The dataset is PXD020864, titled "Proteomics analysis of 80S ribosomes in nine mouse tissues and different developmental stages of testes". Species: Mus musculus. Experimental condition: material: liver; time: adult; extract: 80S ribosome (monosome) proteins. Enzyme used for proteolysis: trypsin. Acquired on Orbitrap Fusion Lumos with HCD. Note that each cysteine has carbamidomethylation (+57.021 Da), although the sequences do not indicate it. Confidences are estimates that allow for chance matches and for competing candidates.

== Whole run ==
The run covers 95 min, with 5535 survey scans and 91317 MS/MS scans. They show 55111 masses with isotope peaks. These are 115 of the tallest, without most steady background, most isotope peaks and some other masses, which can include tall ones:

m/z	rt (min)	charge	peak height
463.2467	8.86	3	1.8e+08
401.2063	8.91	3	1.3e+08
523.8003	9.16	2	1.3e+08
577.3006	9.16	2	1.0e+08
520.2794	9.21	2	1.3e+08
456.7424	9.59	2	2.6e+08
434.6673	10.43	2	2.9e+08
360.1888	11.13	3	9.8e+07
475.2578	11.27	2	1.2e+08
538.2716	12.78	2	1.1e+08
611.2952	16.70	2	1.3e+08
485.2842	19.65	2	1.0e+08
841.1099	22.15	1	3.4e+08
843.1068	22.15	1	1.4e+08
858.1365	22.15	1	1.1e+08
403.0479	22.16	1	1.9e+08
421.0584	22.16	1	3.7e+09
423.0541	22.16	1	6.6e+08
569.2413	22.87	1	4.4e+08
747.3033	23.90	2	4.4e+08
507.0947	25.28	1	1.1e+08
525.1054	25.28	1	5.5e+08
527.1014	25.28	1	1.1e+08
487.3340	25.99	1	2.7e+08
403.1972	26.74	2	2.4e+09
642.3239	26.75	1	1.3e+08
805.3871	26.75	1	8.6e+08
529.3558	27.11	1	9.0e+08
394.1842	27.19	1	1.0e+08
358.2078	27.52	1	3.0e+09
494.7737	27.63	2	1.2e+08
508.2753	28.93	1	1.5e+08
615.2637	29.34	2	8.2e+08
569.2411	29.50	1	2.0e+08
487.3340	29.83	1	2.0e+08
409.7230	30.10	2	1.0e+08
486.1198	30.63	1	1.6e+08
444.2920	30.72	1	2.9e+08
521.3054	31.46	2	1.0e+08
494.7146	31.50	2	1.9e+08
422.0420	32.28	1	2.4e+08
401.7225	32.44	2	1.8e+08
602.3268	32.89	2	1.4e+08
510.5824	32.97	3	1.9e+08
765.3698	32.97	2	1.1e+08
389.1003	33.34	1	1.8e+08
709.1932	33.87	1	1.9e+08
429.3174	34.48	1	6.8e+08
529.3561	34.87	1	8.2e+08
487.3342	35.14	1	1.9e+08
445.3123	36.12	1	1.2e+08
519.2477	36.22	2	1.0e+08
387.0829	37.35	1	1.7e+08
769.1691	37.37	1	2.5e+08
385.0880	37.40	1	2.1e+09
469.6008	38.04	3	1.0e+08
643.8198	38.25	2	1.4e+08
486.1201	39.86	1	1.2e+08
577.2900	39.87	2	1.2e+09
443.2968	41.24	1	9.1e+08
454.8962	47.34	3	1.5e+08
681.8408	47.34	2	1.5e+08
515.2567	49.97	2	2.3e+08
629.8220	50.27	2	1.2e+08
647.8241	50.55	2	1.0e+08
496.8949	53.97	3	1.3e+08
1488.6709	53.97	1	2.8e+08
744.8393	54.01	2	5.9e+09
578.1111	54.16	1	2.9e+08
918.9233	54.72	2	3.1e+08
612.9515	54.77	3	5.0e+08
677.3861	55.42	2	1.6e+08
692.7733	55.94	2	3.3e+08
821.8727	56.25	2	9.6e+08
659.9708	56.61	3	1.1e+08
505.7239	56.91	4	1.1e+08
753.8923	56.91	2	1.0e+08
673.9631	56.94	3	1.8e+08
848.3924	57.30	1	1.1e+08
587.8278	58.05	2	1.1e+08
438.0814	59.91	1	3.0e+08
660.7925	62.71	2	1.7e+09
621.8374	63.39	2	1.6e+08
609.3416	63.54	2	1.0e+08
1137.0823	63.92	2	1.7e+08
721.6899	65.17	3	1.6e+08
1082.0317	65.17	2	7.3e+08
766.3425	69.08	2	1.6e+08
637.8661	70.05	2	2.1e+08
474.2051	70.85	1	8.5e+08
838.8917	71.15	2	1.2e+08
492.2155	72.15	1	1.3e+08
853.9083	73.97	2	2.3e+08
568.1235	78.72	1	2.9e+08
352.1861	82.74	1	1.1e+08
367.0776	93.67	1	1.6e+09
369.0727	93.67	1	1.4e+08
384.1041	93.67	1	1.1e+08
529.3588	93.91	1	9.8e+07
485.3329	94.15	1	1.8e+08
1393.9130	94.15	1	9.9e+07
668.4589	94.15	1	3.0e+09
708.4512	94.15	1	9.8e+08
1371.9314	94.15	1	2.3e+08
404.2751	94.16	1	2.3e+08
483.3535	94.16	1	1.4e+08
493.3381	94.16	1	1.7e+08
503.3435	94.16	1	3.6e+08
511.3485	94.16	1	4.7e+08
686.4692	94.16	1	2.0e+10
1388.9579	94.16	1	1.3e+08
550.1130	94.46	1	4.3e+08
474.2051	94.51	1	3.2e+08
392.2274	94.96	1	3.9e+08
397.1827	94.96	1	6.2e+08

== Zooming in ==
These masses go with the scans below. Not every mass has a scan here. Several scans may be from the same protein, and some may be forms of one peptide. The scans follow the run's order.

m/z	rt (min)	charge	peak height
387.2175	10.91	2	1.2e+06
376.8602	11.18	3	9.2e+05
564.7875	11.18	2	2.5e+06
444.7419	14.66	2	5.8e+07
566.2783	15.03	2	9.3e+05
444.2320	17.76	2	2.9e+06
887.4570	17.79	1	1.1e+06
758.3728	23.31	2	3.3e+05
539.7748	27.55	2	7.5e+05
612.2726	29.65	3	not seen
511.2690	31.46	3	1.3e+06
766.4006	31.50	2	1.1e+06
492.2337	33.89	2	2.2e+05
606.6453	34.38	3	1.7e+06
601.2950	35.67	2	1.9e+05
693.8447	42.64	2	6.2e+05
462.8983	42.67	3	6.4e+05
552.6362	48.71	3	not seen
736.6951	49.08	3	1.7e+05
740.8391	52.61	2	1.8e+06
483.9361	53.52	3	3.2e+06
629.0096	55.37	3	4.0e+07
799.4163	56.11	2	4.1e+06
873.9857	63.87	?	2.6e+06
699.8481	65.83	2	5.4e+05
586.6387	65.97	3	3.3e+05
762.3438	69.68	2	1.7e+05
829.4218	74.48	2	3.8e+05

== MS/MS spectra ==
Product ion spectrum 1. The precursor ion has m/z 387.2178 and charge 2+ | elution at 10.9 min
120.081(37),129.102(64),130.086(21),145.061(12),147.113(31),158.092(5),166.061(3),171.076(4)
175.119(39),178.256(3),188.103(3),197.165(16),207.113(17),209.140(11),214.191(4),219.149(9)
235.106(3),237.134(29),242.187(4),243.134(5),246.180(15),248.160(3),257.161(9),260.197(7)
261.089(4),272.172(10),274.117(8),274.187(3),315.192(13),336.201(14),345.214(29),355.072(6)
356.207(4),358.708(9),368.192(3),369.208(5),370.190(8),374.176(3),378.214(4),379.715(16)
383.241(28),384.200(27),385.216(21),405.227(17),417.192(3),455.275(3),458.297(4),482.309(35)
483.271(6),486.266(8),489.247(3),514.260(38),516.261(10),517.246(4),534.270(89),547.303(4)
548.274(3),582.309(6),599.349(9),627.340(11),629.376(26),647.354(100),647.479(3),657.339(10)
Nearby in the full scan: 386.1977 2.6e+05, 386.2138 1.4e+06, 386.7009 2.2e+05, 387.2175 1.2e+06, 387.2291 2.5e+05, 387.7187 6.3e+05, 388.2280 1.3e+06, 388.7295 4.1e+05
Labelled peaks: {"129.102": "y1-H2O", "120.081": "F immonium", "482.309": "y4", "147.113": "y1", "383.241": "y3", "384.200": "internal FVH", "629.376": "y5", "130.086": "y1-NH3", "246.180": "y2", "336.201": "internal VHV", "315.192": "y5^2", "145.061": "b2", "358.708": "y6^2", "274.117": "b3-H2O", "483.271": "internal FVHV", "378.214": "parent-H2O^2"}
Assignment: GSFVHVK [0.99]
From: Pyrethroid hydrolase Ces2a (Ces2a, Q8QZR3)

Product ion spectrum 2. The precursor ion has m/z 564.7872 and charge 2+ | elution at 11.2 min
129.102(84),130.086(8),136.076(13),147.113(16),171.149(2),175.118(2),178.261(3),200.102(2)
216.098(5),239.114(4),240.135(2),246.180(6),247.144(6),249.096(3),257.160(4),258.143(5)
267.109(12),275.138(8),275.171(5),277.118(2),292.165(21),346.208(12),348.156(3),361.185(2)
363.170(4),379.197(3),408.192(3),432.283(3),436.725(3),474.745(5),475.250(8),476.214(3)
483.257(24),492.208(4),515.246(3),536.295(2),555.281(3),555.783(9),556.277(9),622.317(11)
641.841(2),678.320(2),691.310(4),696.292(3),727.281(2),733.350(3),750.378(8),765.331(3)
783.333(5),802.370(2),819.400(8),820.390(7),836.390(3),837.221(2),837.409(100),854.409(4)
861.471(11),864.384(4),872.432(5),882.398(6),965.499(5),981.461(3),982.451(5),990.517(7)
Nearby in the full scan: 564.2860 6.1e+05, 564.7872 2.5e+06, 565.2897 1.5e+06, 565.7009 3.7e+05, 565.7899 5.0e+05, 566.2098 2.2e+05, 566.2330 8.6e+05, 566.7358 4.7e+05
Labelled peaks: {"837.409": "y7", "129.102": "y1-H2O", "483.257": "y8^2", "292.165": "b2", "147.113": "y1", "136.076": "Y immonium", "346.208": "y3", "622.317": "y5", "556.277": "parent-NH3^2", "555.783": "parent-H2O^2", "475.250": "y4", "819.400": "y7-H2O", "275.138": "b2-NH3", "750.378": "y6", "130.086": "y1-NH3", "820.390": "y7-NH3", "258.143": "y2-NH3", "275.171": "y2", "965.499": "y8", "216.098": "internal SQ", "474.745": "y8-NH3^2", "854.409": "b7", "492.208": "internal SQFE", "257.160": "y2-H2O", "733.350": "y6-NH3", "379.197": "b3", "348.156": "internal FEA", "476.214": "internal QFEA", "836.390": "b7-H2O", "277.118": "internal FE", "200.102": "internal AQ", "361.185": "b3-H2O"}
Assignment: YKSQFEAQK [0.99]
From: Isocitrate dehydrogenase [NADP] cytoplasmic (Idh1, O88844)
Looks chimeric with: HESQVDSVVK, charge 2, m/z 564.29; its peaks: y2 246.180, b2 267.109, y4 432.283, b6 696.292, y8 861.471, b8 882.398, b9 981.461

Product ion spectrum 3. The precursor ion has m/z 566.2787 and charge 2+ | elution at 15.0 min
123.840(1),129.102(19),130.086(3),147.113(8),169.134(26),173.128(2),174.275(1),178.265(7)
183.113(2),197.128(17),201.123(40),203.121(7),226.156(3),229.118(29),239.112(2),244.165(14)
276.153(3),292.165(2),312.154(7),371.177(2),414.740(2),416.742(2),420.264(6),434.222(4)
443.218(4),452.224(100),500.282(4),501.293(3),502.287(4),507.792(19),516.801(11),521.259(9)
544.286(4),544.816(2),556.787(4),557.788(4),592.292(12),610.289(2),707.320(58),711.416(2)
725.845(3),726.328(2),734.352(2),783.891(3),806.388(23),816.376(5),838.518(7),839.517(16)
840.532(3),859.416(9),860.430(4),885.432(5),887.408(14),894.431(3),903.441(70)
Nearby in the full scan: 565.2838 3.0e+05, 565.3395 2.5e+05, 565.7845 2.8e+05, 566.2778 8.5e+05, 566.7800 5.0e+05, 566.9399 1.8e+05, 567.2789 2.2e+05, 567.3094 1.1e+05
Labelled peaks: {"452.224": "y9^2", "903.441": "y9", "707.320": "y7", "201.123": "a2", "229.118": "b2", "169.134": "internal PV-CO", "806.388": "y8", "129.102": "y1-H2O", "197.128": "internal PV", "592.292": "y6", "521.259": "y5", "147.113": "y1", "312.154": "internal PVD", "885.432": "y9-H2O", "434.222": "y4", "443.218": "y9-H2O^2", "276.153": "y2", "130.086": "y1-NH3"}
Assignment: VEPVDASGTEK [0.99]
From: 4-trimethylaminobutyraldehyde dehydrogenase (Aldh9a1, Q9JLJ2)

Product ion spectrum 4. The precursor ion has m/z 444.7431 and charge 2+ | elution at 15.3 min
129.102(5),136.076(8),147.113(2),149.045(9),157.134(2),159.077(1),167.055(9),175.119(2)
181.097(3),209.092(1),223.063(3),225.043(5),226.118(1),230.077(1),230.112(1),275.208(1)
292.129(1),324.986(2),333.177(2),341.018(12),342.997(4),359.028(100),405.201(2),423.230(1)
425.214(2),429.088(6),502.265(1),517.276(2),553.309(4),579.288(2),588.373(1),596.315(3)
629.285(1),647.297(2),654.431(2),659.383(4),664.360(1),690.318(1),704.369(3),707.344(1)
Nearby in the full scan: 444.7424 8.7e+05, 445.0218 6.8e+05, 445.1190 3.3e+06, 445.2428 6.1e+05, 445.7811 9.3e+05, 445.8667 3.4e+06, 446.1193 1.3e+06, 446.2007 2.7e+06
Labelled peaks: {"129.102": "y1-H2O", "147.113": "y1", "588.373": "y5", "230.077": "b2", "275.208": "y2"}
Assignment: (carb)-DAAEAIKK [0.35]
From: Isocitrate dehydrogenase [NADP] cytoplasmic (Idh1, O88844), if the peptide is right

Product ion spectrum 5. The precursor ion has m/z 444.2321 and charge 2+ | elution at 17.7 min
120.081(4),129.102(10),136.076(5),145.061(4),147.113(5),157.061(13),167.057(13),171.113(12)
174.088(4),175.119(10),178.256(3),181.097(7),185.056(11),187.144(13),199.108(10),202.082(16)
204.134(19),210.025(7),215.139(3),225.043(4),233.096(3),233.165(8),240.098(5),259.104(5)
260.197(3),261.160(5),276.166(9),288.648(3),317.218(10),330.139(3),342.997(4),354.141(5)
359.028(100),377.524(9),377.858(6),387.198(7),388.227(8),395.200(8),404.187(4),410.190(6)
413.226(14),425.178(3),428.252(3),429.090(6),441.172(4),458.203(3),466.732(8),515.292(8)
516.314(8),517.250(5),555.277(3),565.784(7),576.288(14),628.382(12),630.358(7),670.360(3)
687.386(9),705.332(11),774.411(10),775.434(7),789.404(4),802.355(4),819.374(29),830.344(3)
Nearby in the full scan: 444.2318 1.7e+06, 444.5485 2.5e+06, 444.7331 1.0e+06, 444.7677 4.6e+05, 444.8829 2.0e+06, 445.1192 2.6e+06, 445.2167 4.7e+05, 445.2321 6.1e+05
Labelled peaks: {"204.134": "y2", "317.218": "y3", "129.102": "y1-H2O", "774.411": "y8", "516.314": "y5", "630.358": "y6", "147.113": "y1", "354.141": "b4-H2O", "240.098": "b3-H2O", "425.178": "b5-H2O", "428.252": "y4-NH3"}
Assignment: (ac)-ASGNAQIGK [0.99]
From: Peroxiredoxin-2 (Prdx2, Q61171)

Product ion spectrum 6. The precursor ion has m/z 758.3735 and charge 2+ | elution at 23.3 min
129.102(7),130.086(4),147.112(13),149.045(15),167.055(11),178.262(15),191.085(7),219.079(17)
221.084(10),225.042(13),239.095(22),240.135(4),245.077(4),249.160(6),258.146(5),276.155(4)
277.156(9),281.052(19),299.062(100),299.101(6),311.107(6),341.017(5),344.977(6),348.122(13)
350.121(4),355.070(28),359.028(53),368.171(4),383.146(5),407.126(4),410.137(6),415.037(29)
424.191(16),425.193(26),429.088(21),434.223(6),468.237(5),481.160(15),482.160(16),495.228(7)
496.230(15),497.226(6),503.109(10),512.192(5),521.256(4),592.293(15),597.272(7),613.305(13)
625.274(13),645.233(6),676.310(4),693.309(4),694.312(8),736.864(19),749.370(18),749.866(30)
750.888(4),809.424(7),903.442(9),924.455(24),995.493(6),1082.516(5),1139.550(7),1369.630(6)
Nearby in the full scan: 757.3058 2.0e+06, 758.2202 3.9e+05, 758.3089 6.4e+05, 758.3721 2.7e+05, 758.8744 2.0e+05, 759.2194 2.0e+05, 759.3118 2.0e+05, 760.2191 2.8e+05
Labelled peaks: {"749.866": "parent-NH3^2", "924.455": "b9", "749.370": "parent-H2O^2", "592.293": "y6", "613.305": "b6", "147.112": "y1", "903.442": "y9", "129.102": "y1-H2O", "809.424": "b8", "1139.550": "b12", "434.223": "y4", "1369.630": "b14", "995.493": "b10", "258.146": "y2-H2O", "1082.516": "b11", "521.256": "y5", "130.086": "y1-NH3", "676.310": "b14-H2O^2", "368.171": "b4-NH3", "276.155": "y2"}
Assignment: (carb)-GGARVEPVDASGTEK [0.35]
From: 4-trimethylaminobutyraldehyde dehydrogenase (Aldh9a1, Q9JLJ2), if the peptide is right

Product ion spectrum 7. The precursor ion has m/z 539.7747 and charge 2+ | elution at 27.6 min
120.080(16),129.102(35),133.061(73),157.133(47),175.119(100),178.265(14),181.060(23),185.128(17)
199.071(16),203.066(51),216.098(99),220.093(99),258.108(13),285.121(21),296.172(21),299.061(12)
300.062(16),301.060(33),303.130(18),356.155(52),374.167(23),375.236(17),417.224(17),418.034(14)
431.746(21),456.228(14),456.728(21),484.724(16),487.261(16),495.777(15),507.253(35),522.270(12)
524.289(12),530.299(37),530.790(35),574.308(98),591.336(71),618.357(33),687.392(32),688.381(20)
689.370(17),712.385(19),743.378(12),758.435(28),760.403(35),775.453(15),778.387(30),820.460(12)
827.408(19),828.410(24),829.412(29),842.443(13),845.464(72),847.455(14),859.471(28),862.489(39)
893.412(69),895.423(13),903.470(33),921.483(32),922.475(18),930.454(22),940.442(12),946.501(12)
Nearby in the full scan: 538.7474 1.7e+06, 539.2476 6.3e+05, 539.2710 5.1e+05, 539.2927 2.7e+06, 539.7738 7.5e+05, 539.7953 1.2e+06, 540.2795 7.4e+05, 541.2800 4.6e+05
Labelled peaks: {"220.093": "y2", "133.061": "y1", "203.066": "y2-NH3", "760.403": "b7", "859.471": "b8", "689.370": "b6", "375.236": "b3", "120.080": "F immonium", "842.443": "b8-NH3", "743.378": "b7-NH3", "946.501": "b9"}
Assignment: FKVQGEAVSN [0.90]
From: Nascent polypeptide-associated complex subunit alpha (Naca, Q60817)

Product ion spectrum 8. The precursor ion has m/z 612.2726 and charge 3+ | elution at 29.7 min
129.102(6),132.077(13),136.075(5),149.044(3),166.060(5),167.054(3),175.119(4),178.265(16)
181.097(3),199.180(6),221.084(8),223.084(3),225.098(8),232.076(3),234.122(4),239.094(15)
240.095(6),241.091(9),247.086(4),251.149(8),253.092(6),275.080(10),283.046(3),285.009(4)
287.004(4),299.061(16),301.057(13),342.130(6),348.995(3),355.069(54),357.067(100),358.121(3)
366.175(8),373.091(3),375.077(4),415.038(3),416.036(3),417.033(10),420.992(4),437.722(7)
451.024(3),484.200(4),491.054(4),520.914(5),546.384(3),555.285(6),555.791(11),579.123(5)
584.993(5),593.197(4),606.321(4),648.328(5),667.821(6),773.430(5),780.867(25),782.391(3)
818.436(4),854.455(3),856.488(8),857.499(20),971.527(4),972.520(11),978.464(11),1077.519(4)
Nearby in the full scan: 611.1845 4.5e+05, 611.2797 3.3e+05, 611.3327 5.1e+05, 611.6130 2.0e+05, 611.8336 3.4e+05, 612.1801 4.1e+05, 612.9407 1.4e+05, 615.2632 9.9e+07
Labelled peaks: {"780.867": "y15^2", "978.464": "y9", "275.080": "b2", "129.102": "y1-H2O", "667.821": "y13^2", "648.328": "y6", "520.914": "y15^3", "247.086": "a2", "818.436": "y8"}
Assignment: NCPEDAAVCAVDKNGSK [0.90]
From: Cation-independent mannose-6-phosphate receptor (Igf2r, Q07113)

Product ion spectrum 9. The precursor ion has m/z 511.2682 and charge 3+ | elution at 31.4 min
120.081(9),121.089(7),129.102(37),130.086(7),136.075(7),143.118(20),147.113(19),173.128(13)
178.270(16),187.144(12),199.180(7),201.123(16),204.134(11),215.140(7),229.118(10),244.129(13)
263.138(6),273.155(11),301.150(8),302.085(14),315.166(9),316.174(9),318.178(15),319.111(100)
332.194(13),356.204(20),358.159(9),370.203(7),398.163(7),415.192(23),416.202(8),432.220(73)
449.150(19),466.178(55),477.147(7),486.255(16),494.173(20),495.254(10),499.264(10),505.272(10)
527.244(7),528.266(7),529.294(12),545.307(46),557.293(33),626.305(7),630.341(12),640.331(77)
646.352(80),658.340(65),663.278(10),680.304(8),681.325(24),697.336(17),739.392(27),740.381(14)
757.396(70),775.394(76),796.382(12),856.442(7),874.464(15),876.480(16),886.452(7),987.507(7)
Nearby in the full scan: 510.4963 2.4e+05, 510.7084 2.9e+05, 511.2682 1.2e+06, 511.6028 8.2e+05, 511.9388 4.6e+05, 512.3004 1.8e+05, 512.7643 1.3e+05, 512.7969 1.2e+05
Labelled peaks: {"646.352": "y6", "640.331": "b6-H2O", "775.394": "y7", "432.220": "y4", "658.340": "b6", "545.307": "y5", "129.102": "y1-H2O", "557.293": "b5", "739.392": "b7-H2O", "415.192": "y4-NH3", "147.113": "y1", "201.123": "internal TV", "486.255": "b4", "318.178": "y3", "874.464": "y8", "740.381": "b7-NH3", "173.128": "internal TV-CO", "244.129": "b2", "187.144": "internal TI-CO", "204.134": "y2", "273.155": "y5^2", "505.272": "parent-H2O^3", "229.118": "internal VE", "315.166": "y6-NH3^2", "358.159": "internal DEI", "301.150": "y3-NH3", "215.140": "internal TI", "370.203": "b7-H2O^2", "130.086": "y1-NH3", "987.507": "b9", "886.452": "b8"}
Assignment: KDEIATVETINNGK [0.99]
From: 4-trimethylaminobutyraldehyde dehydrogenase (Aldh9a1, Q9JLJ2)

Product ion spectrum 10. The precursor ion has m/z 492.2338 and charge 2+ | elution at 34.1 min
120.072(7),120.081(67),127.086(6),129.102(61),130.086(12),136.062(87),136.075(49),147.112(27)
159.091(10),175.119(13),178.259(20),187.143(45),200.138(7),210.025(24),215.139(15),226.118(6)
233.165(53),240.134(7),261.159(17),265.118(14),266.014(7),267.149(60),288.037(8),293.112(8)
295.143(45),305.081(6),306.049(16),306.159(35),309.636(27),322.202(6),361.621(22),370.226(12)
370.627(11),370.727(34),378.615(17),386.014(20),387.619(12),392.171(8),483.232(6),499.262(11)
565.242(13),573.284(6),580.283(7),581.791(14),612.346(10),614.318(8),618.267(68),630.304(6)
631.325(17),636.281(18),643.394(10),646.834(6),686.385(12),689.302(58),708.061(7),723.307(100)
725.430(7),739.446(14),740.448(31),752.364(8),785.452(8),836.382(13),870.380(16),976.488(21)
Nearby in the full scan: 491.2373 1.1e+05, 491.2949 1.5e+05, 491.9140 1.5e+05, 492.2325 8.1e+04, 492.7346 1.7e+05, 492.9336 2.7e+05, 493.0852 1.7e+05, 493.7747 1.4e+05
Labelled peaks: {"723.307": "y7", "618.267": "y6-H2O", "120.081": "F immonium", "233.165": "a2", "306.159": "y2", "309.636": "y6-H2O^2", "636.281": "y6", "261.159": "b2", "870.380": "y8", "565.242": "y5", "175.119": "y1", "483.232": "parent-H2O^2"}
Assignment: LFSASGDMR [0.99]
From: Cation-independent mannose-6-phosphate receptor (Igf2r, Q07113)

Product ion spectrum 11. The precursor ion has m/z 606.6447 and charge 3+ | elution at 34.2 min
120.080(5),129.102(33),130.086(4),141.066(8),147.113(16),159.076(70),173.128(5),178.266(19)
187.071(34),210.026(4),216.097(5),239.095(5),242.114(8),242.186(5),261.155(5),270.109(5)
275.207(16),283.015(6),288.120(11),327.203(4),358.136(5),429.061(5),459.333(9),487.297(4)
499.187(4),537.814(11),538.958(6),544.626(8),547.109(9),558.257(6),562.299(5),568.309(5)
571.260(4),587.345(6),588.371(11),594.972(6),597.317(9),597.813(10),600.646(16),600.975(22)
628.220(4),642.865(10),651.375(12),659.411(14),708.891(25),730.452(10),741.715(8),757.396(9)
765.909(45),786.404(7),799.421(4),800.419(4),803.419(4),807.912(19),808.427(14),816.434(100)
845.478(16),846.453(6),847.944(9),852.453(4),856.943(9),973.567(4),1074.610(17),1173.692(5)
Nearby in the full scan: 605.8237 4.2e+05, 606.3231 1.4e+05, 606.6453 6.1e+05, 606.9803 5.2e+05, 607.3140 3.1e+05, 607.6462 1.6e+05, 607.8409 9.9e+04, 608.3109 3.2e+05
Labelled peaks: {"816.434": "y15^2", "159.076": "a2", "765.909": "y14^2", "187.071": "b2", "129.102": "y1-H2O", "708.891": "y13^2", "600.975": "parent-NH3^3", "807.912": "y15-NH3^2", "1074.610": "y10", "845.478": "y8", "147.113": "y1", "275.207": "y2", "600.646": "parent-H2O^3", "659.411": "y6", "651.375": "y12^2", "588.371": "y5", "537.814": "y10^2", "288.120": "b3", "730.452": "y7", "642.865": "y12-NH3^2", "459.333": "y4", "757.396": "y14-NH3^2", "544.626": "y15^3", "587.345": "y11^2", "1173.692": "y11", "270.109": "b3-H2O", "568.309": "y16^3", "216.097": "internal TN", "242.186": "internal IK", "358.136": "internal NDQ", "973.567": "y9", "487.297": "y9^2", "628.220": "b6-NH3", "130.086": "y1-NH3", "571.260": "b11-H2O^2", "499.187": "b5-H2O"}
Assignment: DATNDQVTKDAAEAIKK [0.99]
From: Isocitrate dehydrogenase [NADP] cytoplasmic (Idh1, O88844)

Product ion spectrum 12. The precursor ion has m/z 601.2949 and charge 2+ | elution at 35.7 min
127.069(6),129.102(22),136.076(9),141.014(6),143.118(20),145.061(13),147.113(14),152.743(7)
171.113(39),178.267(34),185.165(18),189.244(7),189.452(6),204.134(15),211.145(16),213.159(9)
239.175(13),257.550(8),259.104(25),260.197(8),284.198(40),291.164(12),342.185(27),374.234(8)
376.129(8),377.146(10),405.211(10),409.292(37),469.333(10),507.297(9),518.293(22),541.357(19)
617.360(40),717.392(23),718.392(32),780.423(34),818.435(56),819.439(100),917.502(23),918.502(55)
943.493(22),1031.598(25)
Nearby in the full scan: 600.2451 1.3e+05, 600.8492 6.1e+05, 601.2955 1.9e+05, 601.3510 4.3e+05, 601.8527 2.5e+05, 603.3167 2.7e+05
Labelled peaks: {"617.360": "y6", "780.423": "y7", "259.104": "b3", "518.293": "y5", "943.493": "y8", "129.102": "y1-H2O", "147.113": "y1", "145.061": "b2", "291.164": "y3", "405.211": "y4", "136.076": "Y immonium"}
Assignment: SGNYYVLNGSK [0.99]
From: Short/branched chain specific acyl-CoA dehydrogenase, mitochondrial (Acadsb, Q9DBL1)
Looks chimeric with: VAIVTGANTGIGK, charge 2, m/z 600.85; its peaks: b2 171.113, y2 204.134, b3 284.198, y8 717.392, y9 818.435, y10 917.502

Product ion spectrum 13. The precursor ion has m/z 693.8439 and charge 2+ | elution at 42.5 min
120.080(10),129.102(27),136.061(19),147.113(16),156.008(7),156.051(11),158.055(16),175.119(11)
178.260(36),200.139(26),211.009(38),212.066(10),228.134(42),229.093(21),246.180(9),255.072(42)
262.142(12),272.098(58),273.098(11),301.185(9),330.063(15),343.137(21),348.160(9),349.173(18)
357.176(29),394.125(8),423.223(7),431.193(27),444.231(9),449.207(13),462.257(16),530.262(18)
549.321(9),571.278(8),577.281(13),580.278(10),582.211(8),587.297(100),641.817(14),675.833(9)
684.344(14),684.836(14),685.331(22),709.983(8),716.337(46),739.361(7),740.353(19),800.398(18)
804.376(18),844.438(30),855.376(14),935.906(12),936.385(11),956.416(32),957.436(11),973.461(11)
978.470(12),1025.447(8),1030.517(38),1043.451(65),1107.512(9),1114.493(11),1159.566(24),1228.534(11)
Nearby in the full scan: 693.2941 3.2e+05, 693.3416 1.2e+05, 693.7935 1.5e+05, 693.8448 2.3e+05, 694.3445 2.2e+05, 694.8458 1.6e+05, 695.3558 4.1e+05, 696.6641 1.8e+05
Labelled peaks: {"587.297": "y5", "716.337": "y6", "228.134": "b2", "1030.517": "y8", "844.438": "y7", "357.176": "b3", "200.139": "a2", "1159.566": "y9", "685.331": "parent-NH3^2", "800.398": "b6", "684.836": "parent-H2O^2", "175.119": "y1", "580.278": "y9^2", "571.278": "y9-H2O^2"}
Assignment: NLEWKEPPSMR [0.99]
From: IgG receptor FcRn large subunit p51 (Fcgrt, Q61559)

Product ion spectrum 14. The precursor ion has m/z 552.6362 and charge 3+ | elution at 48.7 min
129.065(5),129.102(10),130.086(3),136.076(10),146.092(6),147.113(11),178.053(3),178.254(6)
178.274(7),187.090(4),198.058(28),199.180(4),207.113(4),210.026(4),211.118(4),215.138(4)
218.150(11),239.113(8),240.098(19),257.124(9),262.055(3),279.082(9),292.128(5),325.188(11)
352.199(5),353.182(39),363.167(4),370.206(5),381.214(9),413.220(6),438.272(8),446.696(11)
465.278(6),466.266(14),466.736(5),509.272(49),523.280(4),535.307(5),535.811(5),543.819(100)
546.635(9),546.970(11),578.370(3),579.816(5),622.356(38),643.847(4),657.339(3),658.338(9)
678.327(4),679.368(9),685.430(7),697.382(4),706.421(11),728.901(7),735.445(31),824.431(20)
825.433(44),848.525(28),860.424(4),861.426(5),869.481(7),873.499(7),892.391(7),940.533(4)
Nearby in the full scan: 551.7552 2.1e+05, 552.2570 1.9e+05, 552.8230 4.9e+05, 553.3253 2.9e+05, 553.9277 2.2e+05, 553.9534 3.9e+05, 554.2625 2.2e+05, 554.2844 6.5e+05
Labelled peaks: {"353.182": "b4-NH3", "546.970": "parent-H2O^3+i", "706.421": "b7-H2O", "679.368": "y11^2", "546.635": "parent-H2O^3", "728.901": "y12^2", "352.199": "b4-H2O", "370.206": "b4", "579.816": "y9^2", "466.736": "y7^2", "643.847": "y10^2", "523.280": "y8^2"}
Assignment: QAVAQILPFRDQNR [0.90]
From: GDH/6PGL endoplasmic bifunctional protein (H6pd, Q8CFX1)

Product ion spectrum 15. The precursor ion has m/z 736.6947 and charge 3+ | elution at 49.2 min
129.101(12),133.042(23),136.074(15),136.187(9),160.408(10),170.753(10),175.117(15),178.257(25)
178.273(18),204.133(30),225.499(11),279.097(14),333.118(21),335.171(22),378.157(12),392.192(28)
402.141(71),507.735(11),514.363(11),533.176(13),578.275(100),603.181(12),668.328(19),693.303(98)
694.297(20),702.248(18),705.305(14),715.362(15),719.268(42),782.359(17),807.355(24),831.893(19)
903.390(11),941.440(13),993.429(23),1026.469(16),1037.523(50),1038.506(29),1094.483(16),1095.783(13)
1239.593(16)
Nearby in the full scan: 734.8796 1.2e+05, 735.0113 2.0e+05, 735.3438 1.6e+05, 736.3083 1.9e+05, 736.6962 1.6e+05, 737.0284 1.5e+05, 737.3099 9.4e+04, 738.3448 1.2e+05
Labelled peaks: {"133.042": "C(cam) immonium", "333.118": "b3", "668.328": "y12^2", "831.893": "y15^2", "782.359": "y14^2", "175.117": "y1"}
Assignment: TACLVVNNPSNPCGSVFSKR isolated at M+1 [0.90]
From: Tyrosine aminotransferase (Tat, Q8QZR1)

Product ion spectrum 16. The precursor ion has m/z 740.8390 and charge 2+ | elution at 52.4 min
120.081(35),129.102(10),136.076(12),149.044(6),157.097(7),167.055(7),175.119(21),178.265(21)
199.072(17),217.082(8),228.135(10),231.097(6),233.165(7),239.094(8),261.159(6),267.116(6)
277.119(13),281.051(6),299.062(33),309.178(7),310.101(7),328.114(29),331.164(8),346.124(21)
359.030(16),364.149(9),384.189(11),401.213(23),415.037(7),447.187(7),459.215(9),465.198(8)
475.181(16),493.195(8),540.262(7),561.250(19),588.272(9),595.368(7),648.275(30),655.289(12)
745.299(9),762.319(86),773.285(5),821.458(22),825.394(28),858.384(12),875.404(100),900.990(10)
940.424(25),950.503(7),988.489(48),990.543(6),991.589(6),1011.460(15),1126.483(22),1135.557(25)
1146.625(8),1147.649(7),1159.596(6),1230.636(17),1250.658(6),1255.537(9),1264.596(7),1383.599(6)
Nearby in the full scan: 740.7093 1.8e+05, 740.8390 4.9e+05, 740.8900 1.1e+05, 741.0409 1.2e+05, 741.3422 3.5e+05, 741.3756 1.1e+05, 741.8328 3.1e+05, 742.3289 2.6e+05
Labelled peaks: {"875.404": "y7", "762.319": "y6", "988.489": "y8", "120.081": "F immonium", "648.275": "y5", "328.114": "b3-H2O", "1135.557": "y9", "401.213": "y3", "346.124": "b3", "175.119": "y1", "561.250": "y4", "199.072": "b2-H2O", "475.181": "b4-H2O", "277.119": "internal EF", "858.384": "y7-NH3", "384.189": "y3-NH3", "228.135": "internal LN", "745.299": "y6-NH3", "364.149": "internal SEF", "588.272": "b5-H2O", "493.195": "b4", "217.082": "b2", "465.198": "a4", "1264.596": "y10", "233.165": "internal FL-CO", "261.159": "internal FL"}
Assignment: ESEFLLNSCPER [0.99]
From: IgG receptor FcRn large subunit p51 (Fcgrt, Q61559)

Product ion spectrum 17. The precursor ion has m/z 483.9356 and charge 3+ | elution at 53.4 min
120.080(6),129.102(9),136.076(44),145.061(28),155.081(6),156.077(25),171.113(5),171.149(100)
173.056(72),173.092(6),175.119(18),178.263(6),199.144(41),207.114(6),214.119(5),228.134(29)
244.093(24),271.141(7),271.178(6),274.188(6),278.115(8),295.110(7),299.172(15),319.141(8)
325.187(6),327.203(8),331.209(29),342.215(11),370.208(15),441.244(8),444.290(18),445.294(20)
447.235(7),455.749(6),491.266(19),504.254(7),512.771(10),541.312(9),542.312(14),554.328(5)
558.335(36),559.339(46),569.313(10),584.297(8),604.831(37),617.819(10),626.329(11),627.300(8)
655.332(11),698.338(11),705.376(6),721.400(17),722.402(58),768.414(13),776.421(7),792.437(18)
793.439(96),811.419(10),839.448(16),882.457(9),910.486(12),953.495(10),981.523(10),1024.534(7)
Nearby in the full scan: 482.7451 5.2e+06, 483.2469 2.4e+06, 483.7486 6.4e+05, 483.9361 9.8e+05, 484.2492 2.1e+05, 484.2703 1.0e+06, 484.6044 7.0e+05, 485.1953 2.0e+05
Labelled peaks: -
Assignment: not identified

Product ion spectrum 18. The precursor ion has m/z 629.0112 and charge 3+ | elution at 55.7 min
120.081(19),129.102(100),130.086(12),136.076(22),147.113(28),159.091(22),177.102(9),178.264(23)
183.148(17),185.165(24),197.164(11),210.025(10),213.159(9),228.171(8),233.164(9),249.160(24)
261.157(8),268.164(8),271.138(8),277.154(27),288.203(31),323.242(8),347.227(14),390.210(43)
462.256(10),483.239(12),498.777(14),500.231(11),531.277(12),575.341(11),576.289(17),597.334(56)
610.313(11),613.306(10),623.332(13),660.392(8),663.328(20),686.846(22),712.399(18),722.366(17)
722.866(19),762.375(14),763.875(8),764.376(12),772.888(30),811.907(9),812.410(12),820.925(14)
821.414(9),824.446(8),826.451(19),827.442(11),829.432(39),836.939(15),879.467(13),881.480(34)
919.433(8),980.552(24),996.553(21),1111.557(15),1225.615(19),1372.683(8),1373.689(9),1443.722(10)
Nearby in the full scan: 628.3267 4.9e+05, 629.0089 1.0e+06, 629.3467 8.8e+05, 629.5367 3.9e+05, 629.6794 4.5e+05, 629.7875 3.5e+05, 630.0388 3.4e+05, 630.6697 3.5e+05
Labelled peaks: {"129.102": "y1-H2O", "829.432": "y15^2", "772.888": "y14^2", "147.113": "y1", "686.846": "y12^2", "996.553": "y9", "1225.615": "y11", "722.866": "y13^2+i", "120.081": "F immonium", "712.399": "y6", "722.366": "y13^2", "347.227": "y3", "498.777": "y9^2", "820.925": "y15-NH3^2", "623.332": "parent-NH3^3", "764.376": "y14-NH3^2", "130.086": "y1-NH3", "575.341": "y5", "613.306": "y11^2", "1443.722": "y13", "462.256": "y4", "1373.689": "y12+i", "228.171": "b2", "1372.683": "y12", "323.242": "b3-H2O"}
Assignment: KVITAFNDGLNHLDSLK [0.99]
From: Beta-globin (Hbb-bs, A8DUK4)

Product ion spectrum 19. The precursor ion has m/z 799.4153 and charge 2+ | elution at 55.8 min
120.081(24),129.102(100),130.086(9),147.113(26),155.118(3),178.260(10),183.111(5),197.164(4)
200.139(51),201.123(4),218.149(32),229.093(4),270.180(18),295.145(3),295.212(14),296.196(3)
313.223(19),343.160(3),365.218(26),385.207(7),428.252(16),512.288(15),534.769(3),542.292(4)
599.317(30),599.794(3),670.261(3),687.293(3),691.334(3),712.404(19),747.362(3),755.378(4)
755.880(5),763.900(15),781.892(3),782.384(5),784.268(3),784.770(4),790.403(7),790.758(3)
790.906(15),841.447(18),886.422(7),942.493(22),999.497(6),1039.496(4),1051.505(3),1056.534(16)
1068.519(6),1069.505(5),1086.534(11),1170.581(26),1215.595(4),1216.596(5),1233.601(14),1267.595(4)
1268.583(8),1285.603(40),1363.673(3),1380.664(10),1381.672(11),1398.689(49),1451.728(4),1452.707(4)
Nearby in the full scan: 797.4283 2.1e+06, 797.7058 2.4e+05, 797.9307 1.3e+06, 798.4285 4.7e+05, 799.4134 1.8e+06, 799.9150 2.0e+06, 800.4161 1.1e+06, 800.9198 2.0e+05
Labelled peaks: {"129.102": "y1-H2O", "200.139": "b2", "1398.689": "y12", "1285.603": "y11", "218.149": "y2", "599.317": "y5", "1170.581": "y10", "147.113": "y1", "365.218": "y3", "120.081": "F immonium", "942.493": "y8", "712.404": "y6", "313.223": "b3", "841.447": "y7", "428.252": "b4", "1056.534": "y9", "763.900": "y13^2", "790.906": "parent-NH3^2", "512.288": "y4", "1233.601": "b11", "295.212": "b3-H2O", "1381.672": "y12-NH3", "1086.534": "b10", "1380.664": "b12", "130.086": "y1-NH3", "1268.583": "y11-NH3", "886.422": "b8", "790.403": "parent-H2O^2", "1068.519": "b10-H2O", "999.497": "b9", "1069.505": "b10-NH3", "183.111": "b2-NH3", "755.880": "y13-NH3^2+i", "1216.596": "b11-NH3", "755.378": "y13-NH3^2", "1451.728": "b13", "1267.595": "y11-H2O", "542.292": "b5", "1215.595": "b11-H2O", "229.093": "internal NN", "201.123": "y2-NH3", "1039.496": "y9-NH3", "534.769": "b10-H2O^2", "691.334": "y12-NH3^2", "343.160": "internal LDN", "296.196": "b3-NH3", "295.145": "internal FF"}
Assignment: AKLDNNTELSFFAK [0.99]
From: Isocitrate dehydrogenase [NADP] cytoplasmic (Idh1, O88844)

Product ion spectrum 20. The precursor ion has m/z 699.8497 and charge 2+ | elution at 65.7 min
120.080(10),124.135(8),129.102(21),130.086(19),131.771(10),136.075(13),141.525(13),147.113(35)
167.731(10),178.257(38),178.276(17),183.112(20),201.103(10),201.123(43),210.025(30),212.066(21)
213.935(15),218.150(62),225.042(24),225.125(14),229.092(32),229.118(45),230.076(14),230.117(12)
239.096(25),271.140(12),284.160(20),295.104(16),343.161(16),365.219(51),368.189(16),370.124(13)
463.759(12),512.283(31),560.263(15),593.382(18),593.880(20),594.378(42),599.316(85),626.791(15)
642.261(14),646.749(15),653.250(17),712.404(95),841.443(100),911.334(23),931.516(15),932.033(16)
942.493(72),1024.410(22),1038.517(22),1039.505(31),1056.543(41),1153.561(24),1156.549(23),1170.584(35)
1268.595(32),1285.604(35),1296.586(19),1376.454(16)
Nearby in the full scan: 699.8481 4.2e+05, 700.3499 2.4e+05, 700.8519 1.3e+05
Relative to scan 19, the neutral mass is about 199.13 Da lighter. Recurring here: scan 19's y4, y5, y6, y7, y8, y9, y10 and y11. Shifted by that mass: scan 19's b4 to 229.118 (b2 here), b5 to 343.161 (b3 here).
Labelled peaks: {"841.443": "y7", "712.404": "y6", "599.316": "y5", "942.493": "y8", "218.150": "y2", "365.219": "y3", "229.118": "b2", "201.123": "a2", "1056.543": "y9", "1285.604": "y11", "147.113": "y1", "1170.584": "y10", "229.092": "internal NN", "1039.505": "y9-NH3", "512.283": "y4", "1153.561": "y10-NH3", "1038.517": "y9-H2O", "129.102": "y1-H2O", "130.086": "y1-NH3", "343.161": "b3", "230.076": "internal DN", "120.080": "F immonium"}
Assignment: LDNNTELSFFAK [0.99]
From: Isocitrate dehydrogenase [NADP] cytoplasmic (Idh1, O88844)

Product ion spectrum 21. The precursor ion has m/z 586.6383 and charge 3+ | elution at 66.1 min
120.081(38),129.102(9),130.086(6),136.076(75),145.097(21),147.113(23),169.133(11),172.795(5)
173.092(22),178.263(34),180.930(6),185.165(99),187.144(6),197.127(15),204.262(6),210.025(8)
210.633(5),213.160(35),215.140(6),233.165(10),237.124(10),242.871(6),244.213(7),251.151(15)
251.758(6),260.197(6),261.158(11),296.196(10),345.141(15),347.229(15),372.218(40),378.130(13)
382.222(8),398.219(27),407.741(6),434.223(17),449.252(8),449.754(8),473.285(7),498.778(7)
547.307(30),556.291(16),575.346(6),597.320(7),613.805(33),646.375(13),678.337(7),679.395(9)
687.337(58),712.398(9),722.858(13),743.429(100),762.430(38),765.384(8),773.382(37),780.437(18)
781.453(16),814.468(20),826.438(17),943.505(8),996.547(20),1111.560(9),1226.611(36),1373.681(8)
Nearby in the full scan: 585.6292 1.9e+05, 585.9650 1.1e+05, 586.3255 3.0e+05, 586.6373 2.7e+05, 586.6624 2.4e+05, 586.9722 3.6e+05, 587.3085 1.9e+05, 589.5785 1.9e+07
Relative to scan 18, the neutral mass is about 127.12 Da lighter. The peaks in common include that scan's y1, y3, y5, y6, y9 and y9^2.
Labelled peaks: {"185.165": "a2", "687.337": "y12^2", "120.081": "F immonium", "773.382": "y14^2", "1226.611": "y11", "213.160": "b2", "613.805": "y11^2", "147.113": "y1", "173.092": "internal TA", "145.097": "internal TA-CO", "996.547": "y9", "826.438": "y7", "556.291": "y10^2", "197.127": "internal IT-H2O", "251.151": "internal HL", "347.229": "y3", "722.858": "y13^2", "378.130": "internal FN(deam)D", "296.196": "b3-H2O", "712.398": "y6", "129.102": "y1-H2O", "1373.681": "y12", "678.337": "y12-H2O^2", "498.778": "y9^2", "575.346": "y5", "215.140": "internal IT", "187.144": "internal IT-CO", "130.086": "y1-NH3", "260.197": "y2"}
Assignment: VITAFN(deam)DGLNHLDSLK [0.99]
From: Beta-globin (Hbb-bs, A8DUK4)

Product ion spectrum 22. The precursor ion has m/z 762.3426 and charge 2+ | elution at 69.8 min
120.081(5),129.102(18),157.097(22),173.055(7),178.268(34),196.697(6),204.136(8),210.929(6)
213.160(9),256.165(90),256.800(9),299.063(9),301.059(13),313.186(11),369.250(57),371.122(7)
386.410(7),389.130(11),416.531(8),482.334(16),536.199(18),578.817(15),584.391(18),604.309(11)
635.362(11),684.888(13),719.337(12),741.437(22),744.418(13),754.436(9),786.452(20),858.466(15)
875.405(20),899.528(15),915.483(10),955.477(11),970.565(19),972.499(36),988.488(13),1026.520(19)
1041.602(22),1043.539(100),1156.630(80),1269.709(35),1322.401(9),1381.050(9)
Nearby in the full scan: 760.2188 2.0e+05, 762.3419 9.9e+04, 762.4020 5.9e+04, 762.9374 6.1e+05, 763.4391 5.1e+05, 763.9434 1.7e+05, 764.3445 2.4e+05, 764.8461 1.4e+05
Labelled peaks: {"875.405": "y7", "536.199": "b4", "988.488": "y8", "389.130": "b3", "371.122": "b3-H2O", "173.055": "b1", "120.081": "F immonium"}
Assignment: (carb)-ESEFLLNSCPER [0.40]
From: IgG receptor FcRn large subunit p51 (Fcgrt, Q61559), if the peptide is right

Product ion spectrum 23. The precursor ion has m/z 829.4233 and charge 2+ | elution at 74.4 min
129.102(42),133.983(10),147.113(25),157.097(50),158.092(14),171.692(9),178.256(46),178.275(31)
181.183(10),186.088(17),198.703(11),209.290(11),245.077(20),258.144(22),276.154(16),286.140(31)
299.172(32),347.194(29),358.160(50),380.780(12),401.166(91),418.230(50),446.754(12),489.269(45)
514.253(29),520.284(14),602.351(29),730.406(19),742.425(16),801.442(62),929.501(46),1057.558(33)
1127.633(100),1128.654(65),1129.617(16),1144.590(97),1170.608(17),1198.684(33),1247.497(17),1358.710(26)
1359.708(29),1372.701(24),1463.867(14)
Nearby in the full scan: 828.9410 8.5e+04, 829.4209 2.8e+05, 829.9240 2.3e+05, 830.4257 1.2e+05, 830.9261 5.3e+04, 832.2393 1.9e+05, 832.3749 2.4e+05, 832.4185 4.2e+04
Labelled peaks: {"1144.590": "y11", "401.166": "b3", "801.442": "y8", "418.230": "y4", "358.160": "internal EDL", "157.097": "b1", "929.501": "y9", "489.269": "y5", "129.102": "a1", "1057.558": "y10", "286.140": "b2", "602.351": "y6", "347.194": "y3", "514.253": "b4", "147.113": "y1", "1372.701": "y13", "258.144": "a2", "245.077": "internal ED", "730.406": "y7", "276.154": "y2", "520.284": "y10-H2O^2"}
Assignment: (carb)-IEDLSQQAQLAAAEK [0.85]
From: Nascent polypeptide-associated complex subunit alpha (Naca, Q60817)

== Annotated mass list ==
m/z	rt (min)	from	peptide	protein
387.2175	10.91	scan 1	GSFVHVK	Ces2a
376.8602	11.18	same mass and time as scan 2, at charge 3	YKSQFEAQK	Idh1
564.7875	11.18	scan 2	YKSQFEAQK	Idh1
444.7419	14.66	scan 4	(carb)-DAAEAIKK (only a guess)	Idh1, if the peptide is right
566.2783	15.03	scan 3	VEPVDASGTEK	Aldh9a1
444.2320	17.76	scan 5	(ac)-ASGNAQIGK	Prdx2
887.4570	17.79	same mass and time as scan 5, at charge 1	(ac)-ASGNAQIGK	Prdx2
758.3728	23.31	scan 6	(carb)-GGARVEPVDASGTEK (only a guess)	Aldh9a1, if the peptide is right
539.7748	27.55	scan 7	FKVQGEAVSN	Naca
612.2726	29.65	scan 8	NCPEDAAVCAVDKNGSK	Igf2r
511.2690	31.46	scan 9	KDEIATVETINNGK	Aldh9a1
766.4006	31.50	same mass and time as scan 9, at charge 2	KDEIATVETINNGK	Aldh9a1
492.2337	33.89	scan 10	LFSASGDMR	Igf2r
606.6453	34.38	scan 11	DATNDQVTKDAAEAIKK	Idh1
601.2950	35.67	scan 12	SGNYYVLNGSK	Acadsb
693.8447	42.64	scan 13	NLEWKEPPSMR	Fcgrt
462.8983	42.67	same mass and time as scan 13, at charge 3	NLEWKEPPSMR	Fcgrt
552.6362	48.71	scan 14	QAVAQILPFRDQNR	H6pd
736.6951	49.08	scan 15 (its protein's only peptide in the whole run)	TACLVVNNPSNPCGSVFSKR isolated at M+1	Tat (rests on one peptide)
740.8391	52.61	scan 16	ESEFLLNSCPER	Fcgrt
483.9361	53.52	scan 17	unknown	-
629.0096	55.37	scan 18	KVITAFNDGLNHLDSLK	Hbb-bs
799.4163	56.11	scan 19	AKLDNNTELSFFAK	Idh1
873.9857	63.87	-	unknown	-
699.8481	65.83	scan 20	LDNNTELSFFAK	Idh1
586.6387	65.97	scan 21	VITAFN(deam)DGLNHLDSLK	Hbb-bs
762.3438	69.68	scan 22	(carb)-ESEFLLNSCPER (only a guess)	Fcgrt, if the peptide is right
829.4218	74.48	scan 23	(carb)-IEDLSQQAQLAAAEK	Naca

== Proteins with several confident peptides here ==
- Scans 2, 11, 19 and 20: 4 peptides of Isocitrate dehydrogenase [NADP] cytoplasmic (Idh1, O88844). These scans cover residues 50-66, 235-243 and 344-357 of its 414 residues. Scan 4 may belong here too.
- Scans 3 and 9: 2 peptides of 4-trimethylaminobutyraldehyde dehydrogenase (Aldh9a1, Q9JLJ2). These scans cover residues 20-30 and 88-101 of its 494 residues. Scan 6 may belong here too.
- Scans 7 and 23: 2 peptides of Nascent polypeptide-associated complex subunit alpha (Naca, Q60817). These scans cover residues 128-152 of its 215 residues.
- Scans 8 and 10: 2 peptides of Cation-independent mannose-6-phosphate receptor (Igf2r, Q07113). These scans cover residues 524-540 and 2150-2158 of its 2483 residues.
- Scans 13 and 16: 2 peptides of IgG receptor FcRn large subunit p51 (Fcgrt, Q61559). These scans cover residues 174-185 and 196-206 of its 365 residues. Scan 22 may belong here too.
- Scans 18 and 21: 2 peptides of Beta-globin (Hbb-bs, A8DUK4). These scans cover residues 67-83 of its 147 residues.